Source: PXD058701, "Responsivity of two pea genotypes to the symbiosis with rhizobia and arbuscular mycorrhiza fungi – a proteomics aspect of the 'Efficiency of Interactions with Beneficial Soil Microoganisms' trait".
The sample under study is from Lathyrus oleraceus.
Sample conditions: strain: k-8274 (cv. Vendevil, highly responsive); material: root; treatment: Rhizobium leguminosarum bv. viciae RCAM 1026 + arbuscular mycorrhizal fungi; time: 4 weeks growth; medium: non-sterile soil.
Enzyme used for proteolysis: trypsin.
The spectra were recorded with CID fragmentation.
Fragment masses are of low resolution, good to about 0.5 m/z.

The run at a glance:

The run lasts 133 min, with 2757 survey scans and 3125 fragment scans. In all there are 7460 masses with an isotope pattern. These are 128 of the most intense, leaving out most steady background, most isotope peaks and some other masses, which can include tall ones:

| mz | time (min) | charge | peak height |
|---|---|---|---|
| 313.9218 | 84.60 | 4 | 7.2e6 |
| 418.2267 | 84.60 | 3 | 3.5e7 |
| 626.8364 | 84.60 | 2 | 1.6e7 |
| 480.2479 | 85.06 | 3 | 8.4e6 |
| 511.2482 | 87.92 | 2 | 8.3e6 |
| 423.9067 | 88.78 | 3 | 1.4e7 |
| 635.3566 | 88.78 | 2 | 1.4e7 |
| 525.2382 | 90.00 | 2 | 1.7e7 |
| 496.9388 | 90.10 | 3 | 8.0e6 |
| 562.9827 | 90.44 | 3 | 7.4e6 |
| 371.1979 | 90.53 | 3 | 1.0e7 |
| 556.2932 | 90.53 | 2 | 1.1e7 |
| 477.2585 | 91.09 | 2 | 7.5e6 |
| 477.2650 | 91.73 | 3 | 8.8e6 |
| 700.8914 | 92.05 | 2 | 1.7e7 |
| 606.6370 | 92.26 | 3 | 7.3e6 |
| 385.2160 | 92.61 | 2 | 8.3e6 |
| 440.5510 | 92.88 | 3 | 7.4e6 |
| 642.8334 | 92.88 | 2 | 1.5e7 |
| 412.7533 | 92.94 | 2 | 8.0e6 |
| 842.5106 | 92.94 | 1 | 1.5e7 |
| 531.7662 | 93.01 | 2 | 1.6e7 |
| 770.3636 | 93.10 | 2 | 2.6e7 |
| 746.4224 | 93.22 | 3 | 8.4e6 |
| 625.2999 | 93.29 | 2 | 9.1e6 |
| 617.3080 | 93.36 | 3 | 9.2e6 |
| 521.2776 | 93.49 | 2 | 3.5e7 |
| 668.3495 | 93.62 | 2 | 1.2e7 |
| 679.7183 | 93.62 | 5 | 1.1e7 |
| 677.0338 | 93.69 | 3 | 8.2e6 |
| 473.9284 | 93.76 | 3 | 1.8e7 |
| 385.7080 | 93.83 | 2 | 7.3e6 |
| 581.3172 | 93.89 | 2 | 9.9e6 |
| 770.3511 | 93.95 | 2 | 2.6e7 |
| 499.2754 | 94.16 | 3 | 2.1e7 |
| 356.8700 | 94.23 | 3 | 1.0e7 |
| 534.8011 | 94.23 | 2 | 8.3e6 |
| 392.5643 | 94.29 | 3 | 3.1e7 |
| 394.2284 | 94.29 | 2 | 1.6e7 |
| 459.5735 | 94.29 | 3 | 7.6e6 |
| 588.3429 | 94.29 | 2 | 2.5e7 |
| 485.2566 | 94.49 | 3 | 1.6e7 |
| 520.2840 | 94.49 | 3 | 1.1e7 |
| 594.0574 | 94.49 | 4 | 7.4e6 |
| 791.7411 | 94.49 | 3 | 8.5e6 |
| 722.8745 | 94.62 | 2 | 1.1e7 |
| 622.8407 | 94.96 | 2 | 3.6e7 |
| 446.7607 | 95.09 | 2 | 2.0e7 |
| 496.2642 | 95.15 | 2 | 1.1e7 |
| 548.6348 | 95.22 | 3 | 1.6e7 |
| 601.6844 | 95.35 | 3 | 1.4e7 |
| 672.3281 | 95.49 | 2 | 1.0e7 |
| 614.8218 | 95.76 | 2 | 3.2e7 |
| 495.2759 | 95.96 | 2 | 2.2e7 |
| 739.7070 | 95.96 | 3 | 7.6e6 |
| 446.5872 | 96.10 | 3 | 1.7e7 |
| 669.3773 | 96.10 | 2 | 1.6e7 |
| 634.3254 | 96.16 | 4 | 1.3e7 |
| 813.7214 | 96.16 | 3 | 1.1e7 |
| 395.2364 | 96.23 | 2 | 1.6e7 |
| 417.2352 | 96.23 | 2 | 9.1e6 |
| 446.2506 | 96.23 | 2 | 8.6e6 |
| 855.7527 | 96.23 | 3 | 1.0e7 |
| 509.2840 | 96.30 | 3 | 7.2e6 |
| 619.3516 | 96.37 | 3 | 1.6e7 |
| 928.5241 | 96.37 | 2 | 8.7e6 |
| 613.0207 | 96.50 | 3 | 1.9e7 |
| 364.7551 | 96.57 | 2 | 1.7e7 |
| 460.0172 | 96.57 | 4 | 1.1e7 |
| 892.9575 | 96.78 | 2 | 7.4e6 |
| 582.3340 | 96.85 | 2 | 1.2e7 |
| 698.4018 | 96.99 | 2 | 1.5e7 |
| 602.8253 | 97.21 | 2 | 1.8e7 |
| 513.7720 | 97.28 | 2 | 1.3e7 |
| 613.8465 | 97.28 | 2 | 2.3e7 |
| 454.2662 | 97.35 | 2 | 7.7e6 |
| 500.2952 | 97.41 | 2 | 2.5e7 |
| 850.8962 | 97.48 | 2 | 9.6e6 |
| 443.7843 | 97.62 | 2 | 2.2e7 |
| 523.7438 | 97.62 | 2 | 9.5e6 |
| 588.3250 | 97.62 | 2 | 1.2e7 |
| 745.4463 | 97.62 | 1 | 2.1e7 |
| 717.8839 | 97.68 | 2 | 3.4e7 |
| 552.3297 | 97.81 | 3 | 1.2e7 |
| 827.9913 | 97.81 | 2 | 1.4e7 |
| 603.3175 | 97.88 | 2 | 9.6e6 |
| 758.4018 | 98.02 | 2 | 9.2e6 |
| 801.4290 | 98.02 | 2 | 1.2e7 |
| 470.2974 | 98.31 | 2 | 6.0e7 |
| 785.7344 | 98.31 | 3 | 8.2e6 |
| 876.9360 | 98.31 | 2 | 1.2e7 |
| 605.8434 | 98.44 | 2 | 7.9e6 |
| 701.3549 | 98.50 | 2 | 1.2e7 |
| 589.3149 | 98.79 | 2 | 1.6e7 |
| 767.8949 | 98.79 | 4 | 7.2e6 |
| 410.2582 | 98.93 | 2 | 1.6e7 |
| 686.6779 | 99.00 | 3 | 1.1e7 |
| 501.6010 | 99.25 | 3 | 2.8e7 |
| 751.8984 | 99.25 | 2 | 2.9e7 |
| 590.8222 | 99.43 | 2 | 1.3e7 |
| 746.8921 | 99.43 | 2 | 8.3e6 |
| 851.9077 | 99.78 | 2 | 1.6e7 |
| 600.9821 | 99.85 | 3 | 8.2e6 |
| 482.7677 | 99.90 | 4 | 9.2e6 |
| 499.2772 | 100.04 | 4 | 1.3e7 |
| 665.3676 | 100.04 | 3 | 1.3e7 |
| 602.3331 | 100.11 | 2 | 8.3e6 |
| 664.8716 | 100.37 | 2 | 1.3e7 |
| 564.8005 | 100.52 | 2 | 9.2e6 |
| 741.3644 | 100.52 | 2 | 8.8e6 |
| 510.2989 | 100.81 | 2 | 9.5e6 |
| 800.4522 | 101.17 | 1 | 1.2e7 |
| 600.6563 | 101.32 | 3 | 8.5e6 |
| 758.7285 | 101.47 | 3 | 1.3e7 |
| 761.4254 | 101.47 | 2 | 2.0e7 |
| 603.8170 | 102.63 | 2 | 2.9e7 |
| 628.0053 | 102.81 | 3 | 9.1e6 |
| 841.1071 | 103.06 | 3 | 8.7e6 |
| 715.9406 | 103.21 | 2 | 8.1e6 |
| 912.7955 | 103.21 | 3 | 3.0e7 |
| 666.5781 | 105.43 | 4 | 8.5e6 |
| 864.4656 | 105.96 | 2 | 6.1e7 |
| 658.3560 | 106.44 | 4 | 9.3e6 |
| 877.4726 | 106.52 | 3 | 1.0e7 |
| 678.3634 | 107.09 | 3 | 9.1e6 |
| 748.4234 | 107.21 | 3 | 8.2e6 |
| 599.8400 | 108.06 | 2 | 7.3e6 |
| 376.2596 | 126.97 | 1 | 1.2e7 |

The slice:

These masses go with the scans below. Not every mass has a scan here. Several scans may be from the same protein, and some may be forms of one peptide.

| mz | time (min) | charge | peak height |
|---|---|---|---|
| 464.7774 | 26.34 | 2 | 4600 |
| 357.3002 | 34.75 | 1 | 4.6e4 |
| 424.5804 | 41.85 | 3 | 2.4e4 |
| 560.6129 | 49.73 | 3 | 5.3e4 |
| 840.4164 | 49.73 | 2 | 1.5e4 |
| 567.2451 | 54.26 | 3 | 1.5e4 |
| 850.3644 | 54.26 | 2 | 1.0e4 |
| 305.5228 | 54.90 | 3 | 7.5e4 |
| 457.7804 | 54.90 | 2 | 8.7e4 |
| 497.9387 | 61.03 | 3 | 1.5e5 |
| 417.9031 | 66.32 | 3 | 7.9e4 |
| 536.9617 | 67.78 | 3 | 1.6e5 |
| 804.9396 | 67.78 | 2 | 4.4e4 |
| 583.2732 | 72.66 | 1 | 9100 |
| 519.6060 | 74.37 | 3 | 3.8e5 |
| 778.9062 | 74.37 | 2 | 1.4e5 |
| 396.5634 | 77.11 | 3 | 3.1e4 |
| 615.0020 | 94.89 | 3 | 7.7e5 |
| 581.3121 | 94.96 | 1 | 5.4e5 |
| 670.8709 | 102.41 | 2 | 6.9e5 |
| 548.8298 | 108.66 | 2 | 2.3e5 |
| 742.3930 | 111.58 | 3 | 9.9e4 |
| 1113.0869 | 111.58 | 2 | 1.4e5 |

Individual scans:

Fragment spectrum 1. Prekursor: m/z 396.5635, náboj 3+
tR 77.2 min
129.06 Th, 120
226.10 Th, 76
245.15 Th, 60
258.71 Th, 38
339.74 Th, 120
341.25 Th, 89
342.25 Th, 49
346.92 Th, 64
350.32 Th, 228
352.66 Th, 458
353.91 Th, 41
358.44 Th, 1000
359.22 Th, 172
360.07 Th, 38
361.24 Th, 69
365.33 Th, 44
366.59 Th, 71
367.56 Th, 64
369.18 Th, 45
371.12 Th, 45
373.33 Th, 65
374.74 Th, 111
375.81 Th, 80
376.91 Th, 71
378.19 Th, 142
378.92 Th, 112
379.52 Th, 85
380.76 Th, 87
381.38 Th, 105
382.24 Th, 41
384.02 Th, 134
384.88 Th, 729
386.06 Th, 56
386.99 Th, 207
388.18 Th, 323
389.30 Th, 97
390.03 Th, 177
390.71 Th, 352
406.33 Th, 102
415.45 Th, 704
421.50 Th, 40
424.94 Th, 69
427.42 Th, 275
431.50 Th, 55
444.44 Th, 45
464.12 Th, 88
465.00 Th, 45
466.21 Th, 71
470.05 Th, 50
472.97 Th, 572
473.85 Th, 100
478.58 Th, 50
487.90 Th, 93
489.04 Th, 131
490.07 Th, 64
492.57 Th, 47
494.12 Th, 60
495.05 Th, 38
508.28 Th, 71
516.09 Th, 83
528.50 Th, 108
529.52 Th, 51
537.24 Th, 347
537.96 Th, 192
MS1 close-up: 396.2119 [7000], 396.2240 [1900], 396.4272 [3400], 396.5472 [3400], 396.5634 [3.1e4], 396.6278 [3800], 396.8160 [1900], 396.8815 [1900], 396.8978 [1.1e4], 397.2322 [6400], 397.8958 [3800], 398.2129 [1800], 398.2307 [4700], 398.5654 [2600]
Putative peptide: DKDLSLKNVR
Probability correct: 75%
Close rivals: -
Protein: RNA helicase (KIW84_051027, A0A9D5ACY9), if the peptide is right
What each peak is: 388.18 [y3]; 415.45 [y7 2+]; 472.97 [y8 2+]; 537.24 [y9 2+]; 358.44 [y9 3+ or y6 2+]; 390.71 [p-H2O 3+]; 389.30 [y3 isotope]

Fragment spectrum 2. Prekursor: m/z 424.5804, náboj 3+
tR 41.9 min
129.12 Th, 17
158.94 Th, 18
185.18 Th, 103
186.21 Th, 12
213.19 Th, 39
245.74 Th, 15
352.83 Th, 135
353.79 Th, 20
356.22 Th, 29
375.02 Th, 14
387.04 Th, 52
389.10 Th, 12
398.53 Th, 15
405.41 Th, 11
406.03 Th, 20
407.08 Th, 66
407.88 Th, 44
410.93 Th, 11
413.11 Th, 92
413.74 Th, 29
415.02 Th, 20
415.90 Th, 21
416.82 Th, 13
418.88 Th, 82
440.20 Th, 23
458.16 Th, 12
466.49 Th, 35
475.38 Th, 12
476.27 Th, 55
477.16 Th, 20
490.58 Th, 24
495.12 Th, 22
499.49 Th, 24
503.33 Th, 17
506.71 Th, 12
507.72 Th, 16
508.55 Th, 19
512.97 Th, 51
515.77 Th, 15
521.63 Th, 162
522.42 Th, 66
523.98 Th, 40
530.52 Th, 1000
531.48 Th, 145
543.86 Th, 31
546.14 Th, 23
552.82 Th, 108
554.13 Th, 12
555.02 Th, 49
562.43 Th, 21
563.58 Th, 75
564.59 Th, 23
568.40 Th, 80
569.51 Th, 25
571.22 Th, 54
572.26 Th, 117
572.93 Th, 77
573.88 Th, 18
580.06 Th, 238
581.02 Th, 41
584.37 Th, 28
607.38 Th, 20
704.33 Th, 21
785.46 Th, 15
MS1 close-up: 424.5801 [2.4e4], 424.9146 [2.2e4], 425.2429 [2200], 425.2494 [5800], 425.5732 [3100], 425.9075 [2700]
Putative peptide: LVARKPMSNQK
Probability correct: 99%
Close rivals: -
Protein: Pectinesterase (KIW84_034799, A0A9D4Y4D2)
What each peak is: 476.27 [y4]; 607.38 [y5]; 704.33 [y6]; 352.83 [y6 2+]; 530.52 [y9 2+]; 580.06 [y10 2+]; 213.19 [b2]; 440.20 [b4]; 568.40 [b5]; 499.49 [b9 2+]; 563.58 [b10 2+]; 185.18 [a2]; 521.63 [y9-H2O 2+ or y9-NH3 2+]; 418.88 [p-H2O 3+]; 477.16 [y4 isotope]; 569.51 [b5 isotope]

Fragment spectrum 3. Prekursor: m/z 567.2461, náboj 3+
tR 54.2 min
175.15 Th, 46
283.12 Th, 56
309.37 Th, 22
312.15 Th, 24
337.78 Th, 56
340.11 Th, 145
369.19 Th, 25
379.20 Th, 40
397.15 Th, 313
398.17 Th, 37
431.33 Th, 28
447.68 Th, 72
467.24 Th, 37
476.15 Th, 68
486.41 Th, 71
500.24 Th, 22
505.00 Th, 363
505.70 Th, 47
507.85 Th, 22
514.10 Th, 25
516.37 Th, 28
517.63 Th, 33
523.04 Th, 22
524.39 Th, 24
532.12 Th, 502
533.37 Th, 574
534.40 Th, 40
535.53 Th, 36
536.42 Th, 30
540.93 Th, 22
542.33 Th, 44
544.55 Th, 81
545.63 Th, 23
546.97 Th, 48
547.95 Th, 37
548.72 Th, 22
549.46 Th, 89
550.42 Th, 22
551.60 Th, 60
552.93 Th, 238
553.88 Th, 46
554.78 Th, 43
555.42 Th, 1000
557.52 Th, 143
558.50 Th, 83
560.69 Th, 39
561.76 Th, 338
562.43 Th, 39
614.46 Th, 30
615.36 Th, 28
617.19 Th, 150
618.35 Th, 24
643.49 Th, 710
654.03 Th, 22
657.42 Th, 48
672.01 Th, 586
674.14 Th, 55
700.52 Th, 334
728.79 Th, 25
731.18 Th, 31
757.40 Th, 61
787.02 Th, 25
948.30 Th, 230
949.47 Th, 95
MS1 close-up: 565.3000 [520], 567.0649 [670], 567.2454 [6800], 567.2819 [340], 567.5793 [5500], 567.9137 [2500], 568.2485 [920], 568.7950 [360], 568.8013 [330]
Putative peptide: EGGGGGYGGGGGYGGGGRDR
Probability correct: 99%
Close rivals: -
Protein: RRM domain-containing protein (KIW84_074267, A0A9D4VRV7)
What each peak is: 175.15 [y1]; 505.00 [y11 2+]; 533.37 [y12 2+]; 643.49 [y14 2+]; 672.01 [y15 2+]; 700.52 [y16 2+]; 728.79 [y17 2+]; 757.40 [y18 2+]; 552.93 [y13-H2O 2+]; 283.12 [b4-H2O]; 340.11 [b5-H2O]; 397.15 [b6-H2O]; 617.19 [y6 or b8-H2O]; 398.17 [b6-H2O isotope]

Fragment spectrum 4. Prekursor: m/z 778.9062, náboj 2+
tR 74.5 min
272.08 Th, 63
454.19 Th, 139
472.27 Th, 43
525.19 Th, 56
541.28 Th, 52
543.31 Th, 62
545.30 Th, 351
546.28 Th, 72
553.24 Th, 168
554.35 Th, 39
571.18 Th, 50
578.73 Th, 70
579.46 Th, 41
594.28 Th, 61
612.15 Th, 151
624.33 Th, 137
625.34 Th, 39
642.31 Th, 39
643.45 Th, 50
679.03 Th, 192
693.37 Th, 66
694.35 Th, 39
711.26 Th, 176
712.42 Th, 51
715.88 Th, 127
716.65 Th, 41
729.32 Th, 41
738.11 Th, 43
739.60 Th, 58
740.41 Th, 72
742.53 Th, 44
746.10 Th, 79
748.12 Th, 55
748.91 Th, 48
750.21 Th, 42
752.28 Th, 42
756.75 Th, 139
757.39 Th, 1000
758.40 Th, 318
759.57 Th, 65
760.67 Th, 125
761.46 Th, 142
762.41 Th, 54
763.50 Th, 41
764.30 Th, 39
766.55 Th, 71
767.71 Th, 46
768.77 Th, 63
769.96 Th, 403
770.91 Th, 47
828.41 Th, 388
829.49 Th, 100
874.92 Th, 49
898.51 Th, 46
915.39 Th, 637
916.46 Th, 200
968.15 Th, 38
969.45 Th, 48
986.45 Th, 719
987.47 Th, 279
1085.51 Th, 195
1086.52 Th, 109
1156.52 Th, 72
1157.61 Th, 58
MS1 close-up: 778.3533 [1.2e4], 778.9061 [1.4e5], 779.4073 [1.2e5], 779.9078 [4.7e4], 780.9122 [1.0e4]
Putative peptide: TVAEAVASAPDNGKAR
Probability correct: 99%
Close rivals: -
Protein: Pectinesterase (KIW84_034799, A0A9D4Y4D2)
What each peak is: 545.30 [y5]; 757.39 [y7]; 828.41 [y8]; 915.39 [y9]; 986.45 [y10]; 1085.51 [y11]; 1156.52 [y12]; 578.73 [y12 2+]; 679.03 [y14 2+]; 272.08 [b3]; 472.27 [b5]; 571.18 [b6]; 729.32 [b8]; 740.41 [y7-NH3]; 969.45 [y10-NH3]; 454.19 [b5-H2O]; 553.24 [b6-H2O]; 624.33 [b7-H2O]; 711.26 [b8-H2O]; 769.96 [p-H2O 2+]; 546.28 [y5 isotope]; 554.35 [b6-H2O isotope]; 625.34 [b7-H2O isotope]; 712.42 [b8-H2O isotope]; 758.40 [y7 isotope]; 829.49 [y8 isotope]; 916.46 [y9 isotope]; 987.47 [y10 isotope]; 1086.52 [y11 isotope]; 1157.61 [y12 isotope]

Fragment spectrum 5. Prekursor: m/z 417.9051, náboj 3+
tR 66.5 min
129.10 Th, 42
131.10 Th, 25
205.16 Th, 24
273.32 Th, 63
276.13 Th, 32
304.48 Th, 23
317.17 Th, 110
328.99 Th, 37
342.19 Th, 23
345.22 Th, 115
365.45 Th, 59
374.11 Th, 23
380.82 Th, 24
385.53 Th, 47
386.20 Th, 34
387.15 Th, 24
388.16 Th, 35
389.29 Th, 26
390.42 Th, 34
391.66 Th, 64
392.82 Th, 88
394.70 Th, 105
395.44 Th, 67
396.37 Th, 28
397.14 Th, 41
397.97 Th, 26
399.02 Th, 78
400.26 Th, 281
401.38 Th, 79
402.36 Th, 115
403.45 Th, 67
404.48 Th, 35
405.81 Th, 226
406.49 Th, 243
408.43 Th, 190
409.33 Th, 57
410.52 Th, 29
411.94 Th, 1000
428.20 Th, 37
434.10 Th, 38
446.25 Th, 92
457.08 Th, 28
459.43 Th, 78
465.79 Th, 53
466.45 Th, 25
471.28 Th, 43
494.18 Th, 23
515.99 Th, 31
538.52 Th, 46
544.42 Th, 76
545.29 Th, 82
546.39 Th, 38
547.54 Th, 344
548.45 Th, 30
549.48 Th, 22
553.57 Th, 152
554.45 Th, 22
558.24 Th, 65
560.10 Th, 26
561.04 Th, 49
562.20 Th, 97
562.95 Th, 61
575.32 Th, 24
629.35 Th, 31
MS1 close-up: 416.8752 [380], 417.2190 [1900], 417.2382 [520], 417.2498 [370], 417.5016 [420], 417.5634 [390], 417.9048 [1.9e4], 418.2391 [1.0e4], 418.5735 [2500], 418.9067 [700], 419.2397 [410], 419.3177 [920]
Putative peptide: GTYKEKVEIGK
Probability correct: 55%
Close rivals: -
Protein: Pectinesterase (KIW84_034799, A0A9D4Y4D2), if the peptide is right
What each peak is: 317.17 [y3]; 446.25 [y4]; 545.29 [y5]; 547.54 [y9 2+]; 553.57 [b10 2+]; 345.22 [b6-H2O 2+]; 394.70 [b7-H2O 2+]; 411.94 [p-H2O 3+]; 546.39 [y5 isotope]

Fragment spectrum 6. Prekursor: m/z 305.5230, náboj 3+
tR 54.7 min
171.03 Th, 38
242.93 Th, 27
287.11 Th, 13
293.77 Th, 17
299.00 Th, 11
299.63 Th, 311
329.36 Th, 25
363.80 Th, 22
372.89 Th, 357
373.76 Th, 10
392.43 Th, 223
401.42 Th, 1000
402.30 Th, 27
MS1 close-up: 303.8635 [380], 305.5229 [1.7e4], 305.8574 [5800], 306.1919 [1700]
Putative peptide: IGSAGVVRR
Probability correct: 90%
Close rivals: -
Protein: Ribosomal protein S5 (KIW84_031092, A0A9D4XU33)
What each peak is: 372.89 [y7 2+]; 401.42 [y8 2+]; 171.03 [b2]; 363.80 [y7-H2O 2+]; 392.43 [y8-H2O 2+]; 299.63 [p-H2O 3+]

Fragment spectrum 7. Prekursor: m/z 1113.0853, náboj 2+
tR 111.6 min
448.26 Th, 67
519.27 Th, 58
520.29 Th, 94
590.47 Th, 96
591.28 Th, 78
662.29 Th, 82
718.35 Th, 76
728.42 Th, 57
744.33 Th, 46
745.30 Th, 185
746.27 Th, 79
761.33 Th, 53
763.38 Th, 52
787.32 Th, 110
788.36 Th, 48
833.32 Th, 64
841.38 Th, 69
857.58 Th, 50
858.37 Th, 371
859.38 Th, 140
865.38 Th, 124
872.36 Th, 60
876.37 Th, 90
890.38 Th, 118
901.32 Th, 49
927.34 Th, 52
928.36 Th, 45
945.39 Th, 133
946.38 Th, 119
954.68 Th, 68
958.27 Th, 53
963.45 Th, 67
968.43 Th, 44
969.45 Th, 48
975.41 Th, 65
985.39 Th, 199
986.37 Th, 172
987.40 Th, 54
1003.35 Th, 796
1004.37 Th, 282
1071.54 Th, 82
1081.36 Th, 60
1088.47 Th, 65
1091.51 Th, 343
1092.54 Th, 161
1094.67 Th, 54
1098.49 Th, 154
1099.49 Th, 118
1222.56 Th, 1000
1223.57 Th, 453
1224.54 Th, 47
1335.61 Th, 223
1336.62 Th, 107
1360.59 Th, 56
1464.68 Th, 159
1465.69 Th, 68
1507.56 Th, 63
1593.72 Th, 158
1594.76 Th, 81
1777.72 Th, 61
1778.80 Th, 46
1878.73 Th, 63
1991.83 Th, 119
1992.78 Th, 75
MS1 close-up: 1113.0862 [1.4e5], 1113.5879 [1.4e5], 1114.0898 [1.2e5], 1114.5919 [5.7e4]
Putative peptide: GIFWQEEIIPFFQAATLSK
Probability correct: 99%
Close rivals: -
Protein: Probable UDP-arabinopyranose mutase 1 (UPTG, O04300)
What each peak is: 448.26 [y4]; 519.27 [y5]; 718.35 [y7]; 865.38 [y8]; 1222.56 [y11]; 1335.61 [y12]; 1464.68 [y13]; 1593.72 [y14]; 954.68 [y16 2+]; 761.33 [b6]; 890.38 [b7]; 1003.35 [b8]; 1360.59 [b11]; 1507.56 [b12]; 1777.72 [b15]; 1878.73 [b16]; 1991.83 [b17]; 1091.51 [y10-H2O]; 945.39 [y16-H2O 2+]; 744.33 [b6-NH3]; 872.36 [b7-H2O]; 985.39 [b8-H2O]; 1098.49 [b9-H2O]; 975.41 [a8]; 1088.47 [a9]; 1004.37 [b8 isotope]; 1092.54 [y10-H2O isotope]; 1099.49 [b9-H2O isotope]; 1223.57 [y11 isotope]; 1336.62 [y12 isotope]; 1465.69 [y13 isotope]; 1594.76 [y14 isotope]; 1778.80 [b15 isotope]; 1992.78 [b17 isotope]

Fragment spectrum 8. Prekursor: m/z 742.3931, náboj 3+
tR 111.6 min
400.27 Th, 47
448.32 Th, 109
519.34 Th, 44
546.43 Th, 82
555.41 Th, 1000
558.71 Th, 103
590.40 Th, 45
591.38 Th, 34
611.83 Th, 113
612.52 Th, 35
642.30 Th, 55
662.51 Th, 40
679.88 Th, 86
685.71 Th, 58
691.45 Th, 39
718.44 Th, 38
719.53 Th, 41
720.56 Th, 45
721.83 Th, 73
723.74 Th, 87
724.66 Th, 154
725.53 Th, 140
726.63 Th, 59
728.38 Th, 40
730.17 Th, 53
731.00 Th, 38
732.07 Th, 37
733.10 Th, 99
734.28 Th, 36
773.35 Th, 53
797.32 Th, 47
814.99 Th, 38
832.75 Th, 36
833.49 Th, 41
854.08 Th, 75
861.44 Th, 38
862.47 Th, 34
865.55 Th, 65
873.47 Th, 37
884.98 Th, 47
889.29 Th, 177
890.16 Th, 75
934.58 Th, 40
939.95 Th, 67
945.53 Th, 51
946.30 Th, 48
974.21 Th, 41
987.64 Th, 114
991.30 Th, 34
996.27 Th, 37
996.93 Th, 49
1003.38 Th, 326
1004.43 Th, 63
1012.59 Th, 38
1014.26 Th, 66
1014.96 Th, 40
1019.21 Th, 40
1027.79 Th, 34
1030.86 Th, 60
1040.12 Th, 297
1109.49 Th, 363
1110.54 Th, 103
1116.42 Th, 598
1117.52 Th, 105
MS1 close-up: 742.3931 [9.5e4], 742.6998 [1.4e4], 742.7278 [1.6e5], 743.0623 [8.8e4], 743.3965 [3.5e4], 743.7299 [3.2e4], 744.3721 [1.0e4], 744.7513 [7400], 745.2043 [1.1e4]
Same neutral mass as scan 7, in a different charge state and at about the same time. Shared peaks include scan 7's b8, y4, y5 and y7.
Putative peptide: GIFWQEEIIPFFQAATLSK
Probability correct: 99%
Close rivals: -
Protein: Probable UDP-arabinopyranose mutase 1 (UPTG, O04300)
What each peak is: 448.32 [y4]; 519.34 [y5]; 590.40 [y6]; 718.44 [y7]; 1012.59 [y9]; 1109.49 [y10]; 555.41 [y10 2+]; 611.83 [y11 2+]; 733.10 [y13 2+]; 797.32 [y14 2+]; 861.44 [y15 2+]; 1003.38 [b8]; 1116.42 [b9]; 558.71 [b9 2+]; 889.29 [b15 2+]; 1040.12 [b18 2+]; 546.43 [y10-H2O 2+]; 723.74 [y13-H2O 2+]; 987.64 [b17-H2O 2+]; 1004.43 [b8 isotope]; 1110.54 [y10 isotope]; 1117.52 [b9 isotope]

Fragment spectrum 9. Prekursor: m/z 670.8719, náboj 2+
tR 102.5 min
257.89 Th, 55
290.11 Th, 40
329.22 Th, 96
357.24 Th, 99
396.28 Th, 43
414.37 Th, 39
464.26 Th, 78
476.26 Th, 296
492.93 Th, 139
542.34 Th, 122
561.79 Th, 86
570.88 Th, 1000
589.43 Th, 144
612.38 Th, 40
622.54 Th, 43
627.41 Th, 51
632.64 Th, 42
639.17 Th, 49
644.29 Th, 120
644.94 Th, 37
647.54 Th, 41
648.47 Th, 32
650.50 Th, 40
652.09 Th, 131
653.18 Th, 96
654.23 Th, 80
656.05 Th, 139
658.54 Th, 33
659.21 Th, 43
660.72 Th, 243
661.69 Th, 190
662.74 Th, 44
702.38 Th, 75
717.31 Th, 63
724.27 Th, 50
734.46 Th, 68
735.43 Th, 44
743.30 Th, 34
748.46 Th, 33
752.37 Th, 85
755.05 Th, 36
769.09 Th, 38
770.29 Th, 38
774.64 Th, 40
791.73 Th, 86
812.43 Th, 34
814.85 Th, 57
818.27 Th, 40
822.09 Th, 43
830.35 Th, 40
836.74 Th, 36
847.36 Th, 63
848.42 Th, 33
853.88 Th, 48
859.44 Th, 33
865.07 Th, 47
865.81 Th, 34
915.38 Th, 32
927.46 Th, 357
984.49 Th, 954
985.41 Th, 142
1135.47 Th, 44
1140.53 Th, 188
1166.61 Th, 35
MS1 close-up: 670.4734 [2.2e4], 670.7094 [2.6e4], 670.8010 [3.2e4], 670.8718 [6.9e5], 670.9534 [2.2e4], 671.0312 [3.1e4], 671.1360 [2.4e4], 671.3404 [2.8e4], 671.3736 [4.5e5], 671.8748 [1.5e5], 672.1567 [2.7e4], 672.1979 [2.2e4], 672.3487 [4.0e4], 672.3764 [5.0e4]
Putative peptide: SIGVGPQLIWDR
Probability correct: 99%
Close rivals: -
Protein: Citrate synthase (KIW84_013593, A0A9D5GYC5)
What each peak is: 290.11 [y2]; 476.26 [y3]; 589.43 [y4]; 702.38 [y5]; 830.35 [y6]; 927.46 [y7]; 464.26 [y7 2+]; 984.49 [y8]; 492.93 [y8 2+]; 542.34 [y9 2+]; 1140.53 [y10]; 570.88 [y10 2+]; 627.41 [y11 2+]; 357.24 [b4]; 752.37 [b8]; 1166.61 [b11]; 812.43 [y6-H2O]; 561.79 [y10-H2O 2+]; 396.28 [b5-H2O]; 734.46 [b8-H2O]; 329.22 [a4]; 985.41 [y8 isotope]

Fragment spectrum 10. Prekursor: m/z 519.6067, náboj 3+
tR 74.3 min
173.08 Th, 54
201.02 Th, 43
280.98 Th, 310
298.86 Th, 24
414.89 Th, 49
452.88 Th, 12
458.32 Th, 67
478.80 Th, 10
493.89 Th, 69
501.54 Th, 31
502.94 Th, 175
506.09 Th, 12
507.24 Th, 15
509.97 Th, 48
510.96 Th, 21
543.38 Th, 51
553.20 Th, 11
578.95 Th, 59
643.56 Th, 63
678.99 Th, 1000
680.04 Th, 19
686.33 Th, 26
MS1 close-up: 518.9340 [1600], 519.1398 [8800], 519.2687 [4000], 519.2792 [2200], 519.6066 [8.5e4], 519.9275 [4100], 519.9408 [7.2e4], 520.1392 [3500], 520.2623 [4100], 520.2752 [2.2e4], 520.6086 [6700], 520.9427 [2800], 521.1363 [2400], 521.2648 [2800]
Putative peptide: TVAEAVASAPDNGKAR
Probability correct: 90%
Close rivals: -
Protein: Pectinesterase (KIW84_034799, A0A9D4Y4D2)
What each peak is: 414.89 [y8 2+]; 458.32 [y9 2+]; 493.89 [y10 2+]; 578.95 [y12 2+]; 643.56 [y13 2+]; 678.99 [y14 2+]; 201.02 [b2]; 173.08 [a2]

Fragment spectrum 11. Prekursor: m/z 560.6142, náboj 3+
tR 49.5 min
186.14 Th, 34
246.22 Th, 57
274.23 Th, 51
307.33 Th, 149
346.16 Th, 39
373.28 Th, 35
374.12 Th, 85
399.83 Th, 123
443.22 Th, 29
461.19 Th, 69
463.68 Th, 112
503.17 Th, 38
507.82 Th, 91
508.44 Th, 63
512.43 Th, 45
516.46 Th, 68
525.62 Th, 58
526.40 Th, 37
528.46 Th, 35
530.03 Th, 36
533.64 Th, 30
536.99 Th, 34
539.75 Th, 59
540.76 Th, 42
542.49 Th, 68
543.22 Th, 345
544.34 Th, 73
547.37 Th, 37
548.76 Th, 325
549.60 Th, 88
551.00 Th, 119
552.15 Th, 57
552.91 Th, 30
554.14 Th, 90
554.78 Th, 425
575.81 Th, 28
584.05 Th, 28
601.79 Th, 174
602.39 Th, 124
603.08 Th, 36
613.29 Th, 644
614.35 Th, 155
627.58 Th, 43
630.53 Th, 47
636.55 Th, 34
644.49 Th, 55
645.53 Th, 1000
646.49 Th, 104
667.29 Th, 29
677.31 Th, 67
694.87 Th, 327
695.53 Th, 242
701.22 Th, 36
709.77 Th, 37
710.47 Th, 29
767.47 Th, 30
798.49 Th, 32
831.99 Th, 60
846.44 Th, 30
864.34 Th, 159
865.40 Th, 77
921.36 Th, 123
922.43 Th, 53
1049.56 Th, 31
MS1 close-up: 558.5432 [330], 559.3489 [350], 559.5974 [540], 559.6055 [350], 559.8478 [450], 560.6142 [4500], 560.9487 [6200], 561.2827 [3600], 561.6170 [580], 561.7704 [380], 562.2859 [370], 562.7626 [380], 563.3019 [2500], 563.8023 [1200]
Putative peptide: QYVSSTSEGKPASNPK
Probability correct: 99%
Close rivals: -
Protein: Acyl-CoA dehydrogenase ibr3 (KIW84_014321, A0A9D5BMW5)
What each peak is: 516.46 [y5]; 613.29 [y6]; 307.33 [y6 2+]; 798.49 [y8]; 399.83 [y8 2+]; 507.82 [y10 2+]; 601.79 [y12 2+]; 645.53 [y13 2+]; 694.87 [y14 2+]; 463.68 [y14 3+]; 373.28 [b3-H2O]; 374.12 [b3-NH3]; 864.34 [b8-H2O]; 921.36 [b9-H2O]; 554.78 [p-H2O 3+]; 614.35 [y6 isotope]; 922.43 [b9-H2O isotope]

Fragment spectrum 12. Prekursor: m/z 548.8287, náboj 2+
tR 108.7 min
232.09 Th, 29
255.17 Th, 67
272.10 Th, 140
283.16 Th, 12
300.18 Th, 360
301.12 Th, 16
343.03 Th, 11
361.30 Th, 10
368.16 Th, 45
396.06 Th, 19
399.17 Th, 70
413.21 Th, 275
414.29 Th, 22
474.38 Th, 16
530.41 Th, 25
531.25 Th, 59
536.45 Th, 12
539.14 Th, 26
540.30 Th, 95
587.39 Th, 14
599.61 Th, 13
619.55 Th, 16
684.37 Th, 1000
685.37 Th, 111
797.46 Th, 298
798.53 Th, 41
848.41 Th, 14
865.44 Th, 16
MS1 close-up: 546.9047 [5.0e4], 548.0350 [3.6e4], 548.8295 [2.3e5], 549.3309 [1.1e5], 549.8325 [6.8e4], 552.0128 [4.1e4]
Putative peptide: WLIPLLEGR
Probability correct: 99%
Close rivals: -
Protein: Acyl-CoA dehydrogenase ibr3 (KIW84_014321, A0A9D5BMW5)
What each peak is: 232.09 [y2]; 684.37 [y6]; 797.46 [y7]; 399.17 [y7 2+]; 300.18 [b2]; 413.21 [b3]; 272.10 [a2]; 414.29 [b3 isotope]; 685.37 [y6 isotope]; 798.53 [y7 isotope]

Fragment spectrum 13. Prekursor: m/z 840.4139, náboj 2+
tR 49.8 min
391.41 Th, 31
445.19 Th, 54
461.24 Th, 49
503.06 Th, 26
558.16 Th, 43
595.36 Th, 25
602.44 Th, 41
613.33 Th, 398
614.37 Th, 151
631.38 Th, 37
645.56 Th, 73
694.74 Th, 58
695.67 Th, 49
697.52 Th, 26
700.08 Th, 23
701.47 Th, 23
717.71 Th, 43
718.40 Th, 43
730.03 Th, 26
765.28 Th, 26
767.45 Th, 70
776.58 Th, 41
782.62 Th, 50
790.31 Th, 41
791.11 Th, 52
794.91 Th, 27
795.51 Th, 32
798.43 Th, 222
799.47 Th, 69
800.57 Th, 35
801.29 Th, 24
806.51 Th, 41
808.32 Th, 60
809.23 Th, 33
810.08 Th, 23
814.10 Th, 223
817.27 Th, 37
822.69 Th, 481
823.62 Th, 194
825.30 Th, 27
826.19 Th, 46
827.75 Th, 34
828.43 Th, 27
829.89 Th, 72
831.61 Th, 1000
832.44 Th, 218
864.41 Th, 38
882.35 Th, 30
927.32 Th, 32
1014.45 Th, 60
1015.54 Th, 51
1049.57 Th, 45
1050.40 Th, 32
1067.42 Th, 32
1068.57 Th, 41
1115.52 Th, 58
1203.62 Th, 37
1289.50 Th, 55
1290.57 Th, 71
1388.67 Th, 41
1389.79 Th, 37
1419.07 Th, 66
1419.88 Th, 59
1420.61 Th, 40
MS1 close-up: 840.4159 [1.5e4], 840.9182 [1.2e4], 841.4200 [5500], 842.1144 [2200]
Putative peptide: QYVSSTSEGKPASNPK
Probability correct: 99%
Close rivals: -
Protein: Acyl-CoA dehydrogenase ibr3 (KIW84_014321, A0A9D5BMW5)
What each peak is: 445.19 [y4]; 613.33 [y6]; 798.43 [y8]; 1014.45 [y10]; 1115.52 [y11]; 1289.50 [y13]; 1388.67 [y14]; 882.35 [b8]; 1067.42 [b10]; 595.36 [y6-H2O]; 461.24 [b4-NH3]; 864.41 [b8-H2O]; 831.61 [p-H2O 2+]; 614.37 [y6 isotope]; 799.47 [y8 isotope]; 1389.79 [y14 isotope]

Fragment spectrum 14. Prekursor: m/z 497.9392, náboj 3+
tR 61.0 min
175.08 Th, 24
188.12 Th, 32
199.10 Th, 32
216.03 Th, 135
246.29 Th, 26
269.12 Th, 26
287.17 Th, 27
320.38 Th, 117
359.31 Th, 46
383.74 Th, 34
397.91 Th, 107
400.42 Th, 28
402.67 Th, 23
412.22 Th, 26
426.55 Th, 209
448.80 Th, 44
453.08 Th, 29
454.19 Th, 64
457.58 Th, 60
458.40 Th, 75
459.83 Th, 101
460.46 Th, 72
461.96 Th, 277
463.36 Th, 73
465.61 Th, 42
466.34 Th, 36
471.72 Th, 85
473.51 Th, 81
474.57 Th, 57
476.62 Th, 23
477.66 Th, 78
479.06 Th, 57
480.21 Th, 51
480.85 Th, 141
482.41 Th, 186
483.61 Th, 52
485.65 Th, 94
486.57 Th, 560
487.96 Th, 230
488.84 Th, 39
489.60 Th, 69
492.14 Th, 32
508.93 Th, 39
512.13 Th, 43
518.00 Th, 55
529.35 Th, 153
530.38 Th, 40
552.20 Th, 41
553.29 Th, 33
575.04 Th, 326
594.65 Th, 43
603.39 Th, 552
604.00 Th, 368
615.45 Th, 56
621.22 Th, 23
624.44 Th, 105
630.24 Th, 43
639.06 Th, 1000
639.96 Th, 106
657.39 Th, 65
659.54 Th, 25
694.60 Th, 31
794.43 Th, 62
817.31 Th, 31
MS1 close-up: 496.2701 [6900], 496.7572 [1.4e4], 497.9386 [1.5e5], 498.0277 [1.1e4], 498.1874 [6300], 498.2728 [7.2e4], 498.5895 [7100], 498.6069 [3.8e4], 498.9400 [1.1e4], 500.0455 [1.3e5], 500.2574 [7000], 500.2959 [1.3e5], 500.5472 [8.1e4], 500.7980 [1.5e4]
Putative peptide: NTAGPEKHQAVALR
Probability correct: 99%
Close rivals: -
Protein: Pectinesterase (KIW84_034799, A0A9D4Y4D2)
What each peak is: 175.08 [y1]; 359.31 [y3]; 458.40 [y4]; 529.35 [y5]; 657.39 [y6]; 794.43 [y7]; 397.91 [y7 2+]; 461.96 [y8 2+]; 575.04 [y10 2+]; 603.39 [y11 2+]; 639.06 [y12 2+]; 426.55 [y12 3+]; 216.03 [b2]; 287.17 [b3]; 482.41 [b9 2+]; 473.51 [b9-H2O 2+]; 188.12 [a2]; 530.38 [y5 isotope]

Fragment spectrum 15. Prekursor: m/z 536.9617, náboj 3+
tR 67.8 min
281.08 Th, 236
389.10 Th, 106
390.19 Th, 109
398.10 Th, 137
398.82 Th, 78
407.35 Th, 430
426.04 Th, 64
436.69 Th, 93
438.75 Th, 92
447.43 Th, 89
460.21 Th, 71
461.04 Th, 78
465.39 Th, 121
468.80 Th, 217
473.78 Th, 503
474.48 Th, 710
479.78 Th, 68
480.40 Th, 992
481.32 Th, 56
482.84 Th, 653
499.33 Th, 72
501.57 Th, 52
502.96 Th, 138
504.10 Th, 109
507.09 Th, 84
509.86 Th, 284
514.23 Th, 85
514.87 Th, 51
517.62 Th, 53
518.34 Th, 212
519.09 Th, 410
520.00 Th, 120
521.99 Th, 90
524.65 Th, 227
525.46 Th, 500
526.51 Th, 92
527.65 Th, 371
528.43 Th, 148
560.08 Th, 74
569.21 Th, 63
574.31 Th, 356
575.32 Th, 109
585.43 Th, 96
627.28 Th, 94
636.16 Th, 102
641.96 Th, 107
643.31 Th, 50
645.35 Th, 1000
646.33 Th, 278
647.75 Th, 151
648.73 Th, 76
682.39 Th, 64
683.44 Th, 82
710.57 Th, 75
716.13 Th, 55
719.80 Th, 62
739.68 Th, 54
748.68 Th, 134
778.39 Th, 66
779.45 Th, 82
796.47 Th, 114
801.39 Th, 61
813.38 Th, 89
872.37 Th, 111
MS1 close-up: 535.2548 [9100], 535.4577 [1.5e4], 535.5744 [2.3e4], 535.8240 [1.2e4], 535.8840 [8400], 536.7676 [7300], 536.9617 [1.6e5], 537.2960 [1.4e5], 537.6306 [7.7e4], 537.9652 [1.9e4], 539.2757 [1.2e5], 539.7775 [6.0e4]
Putative peptide: IGPATNKNPAATTQPK
Probability correct: 99%
Close rivals: -
Protein: Polyadenylate-binding protein rbp45 (KIW84_014910, A0A9D5BPB5)
What each peak is: 574.31 [y5]; 645.35 [y6]; 813.38 [y8]; 407.35 [y8 2+]; 585.43 [y11 2+]; 636.16 [y12 2+]; 719.80 [y14 2+]; 480.40 [y14 3+]; 748.68 [y15 2+]; 682.39 [b7]; 796.47 [b8]; 447.43 [b9 2+]; 482.84 [b10 2+]; 518.34 [b11 2+]; 683.44 [b14 2+]; 778.39 [b8-H2O]; 473.78 [b10-H2O 2+]; 575.32 [y5 isotope]; 646.33 [y6 isotope]

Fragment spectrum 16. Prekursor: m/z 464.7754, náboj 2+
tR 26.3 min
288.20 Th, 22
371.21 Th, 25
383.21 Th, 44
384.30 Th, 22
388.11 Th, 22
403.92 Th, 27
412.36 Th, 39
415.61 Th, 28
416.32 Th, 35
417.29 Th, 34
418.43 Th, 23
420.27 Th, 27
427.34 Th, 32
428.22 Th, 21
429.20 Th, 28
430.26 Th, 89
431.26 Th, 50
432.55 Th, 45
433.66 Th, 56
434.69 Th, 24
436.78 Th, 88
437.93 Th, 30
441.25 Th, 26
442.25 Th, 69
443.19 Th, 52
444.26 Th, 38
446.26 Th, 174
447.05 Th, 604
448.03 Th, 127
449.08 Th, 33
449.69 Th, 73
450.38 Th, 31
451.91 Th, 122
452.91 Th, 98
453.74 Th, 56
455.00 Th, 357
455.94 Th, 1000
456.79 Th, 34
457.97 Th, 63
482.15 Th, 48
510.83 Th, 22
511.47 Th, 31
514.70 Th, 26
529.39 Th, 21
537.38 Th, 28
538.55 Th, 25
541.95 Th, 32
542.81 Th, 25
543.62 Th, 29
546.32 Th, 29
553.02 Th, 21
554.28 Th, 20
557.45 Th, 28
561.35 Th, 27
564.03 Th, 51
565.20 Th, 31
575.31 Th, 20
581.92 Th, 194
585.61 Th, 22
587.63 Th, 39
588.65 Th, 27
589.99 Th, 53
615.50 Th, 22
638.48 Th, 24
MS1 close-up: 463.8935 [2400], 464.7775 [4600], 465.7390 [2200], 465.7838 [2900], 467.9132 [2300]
Putative peptide: not identified

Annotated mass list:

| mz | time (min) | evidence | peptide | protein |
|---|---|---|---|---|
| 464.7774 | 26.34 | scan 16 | unlabelled | - |
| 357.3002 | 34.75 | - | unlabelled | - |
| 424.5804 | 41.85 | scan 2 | LVARKPMSNQK | Pectinesterase (A0A9D4Y4D2) |
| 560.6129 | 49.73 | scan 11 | QYVSSTSEGKPASNPK | Acyl-CoA dehydrogenase ibr3 (A0A9D5BMW5) |
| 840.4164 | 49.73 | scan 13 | QYVSSTSEGKPASNPK | Acyl-CoA dehydrogenase ibr3 (A0A9D5BMW5) |
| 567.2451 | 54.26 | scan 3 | EGGGGGYGGGGGYGGGGRDR | RRM domain-containing protein (A0A9D4VRV7) |
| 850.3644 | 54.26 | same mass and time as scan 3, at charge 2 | EGGGGGYGGGGGYGGGGRDR | RRM domain-containing protein (A0A9D4VRV7) |
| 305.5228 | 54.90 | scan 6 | IGSAGVVRR | Ribosomal protein S5 (A0A9D4XU33) |
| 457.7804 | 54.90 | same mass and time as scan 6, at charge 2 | IGSAGVVRR | Ribosomal protein S5 (A0A9D4XU33) |
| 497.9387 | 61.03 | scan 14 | NTAGPEKHQAVALR | Pectinesterase (A0A9D4Y4D2) |
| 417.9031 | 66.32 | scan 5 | GTYKEKVEIGK (uncertain) | Pectinesterase (A0A9D4Y4D2), if the peptide is right |
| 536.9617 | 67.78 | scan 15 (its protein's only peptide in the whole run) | IGPATNKNPAATTQPK | Polyadenylate-binding protein rbp45 (A0A9D5BPB5) (rests on one peptide) |
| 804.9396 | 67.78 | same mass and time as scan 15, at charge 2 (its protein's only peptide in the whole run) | IGPATNKNPAATTQPK | Polyadenylate-binding protein rbp45 (A0A9D5BPB5) (rests on one peptide) |
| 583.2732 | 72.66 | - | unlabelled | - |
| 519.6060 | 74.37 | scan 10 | TVAEAVASAPDNGKAR | Pectinesterase (A0A9D4Y4D2) |
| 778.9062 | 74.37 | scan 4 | TVAEAVASAPDNGKAR | Pectinesterase (A0A9D4Y4D2) |
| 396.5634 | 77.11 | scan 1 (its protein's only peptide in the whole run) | DKDLSLKNVR (uncertain) | RNA helicase (A0A9D5ACY9), if the peptide is right (rests on one peptide) |
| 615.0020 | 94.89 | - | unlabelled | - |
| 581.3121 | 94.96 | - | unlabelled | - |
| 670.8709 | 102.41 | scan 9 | SIGVGPQLIWDR | Citrate synthase (A0A9D5GYC5) |
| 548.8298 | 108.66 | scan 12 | WLIPLLEGR | Acyl-CoA dehydrogenase ibr3 (A0A9D5BMW5) |
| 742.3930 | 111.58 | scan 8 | GIFWQEEIIPFFQAATLSK | UPTG |
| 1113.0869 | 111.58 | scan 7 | GIFWQEEIIPFFQAATLSK | UPTG |

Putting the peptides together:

- Scans 2, 4, 10 and 14: 3 peptides of Pectinesterase (KIW84_034799, A0A9D4Y4D2). These scans cover residues 254-269, 338-351 and 405-415 of its 558 residues. Scan 5 may belong here too.
- Scans 11, 12 and 13: 2 peptides of Acyl-CoA dehydrogenase ibr3 (KIW84_014321, A0A9D5BMW5). These scans cover residues 209-224 and 563-571 of its 846 residues.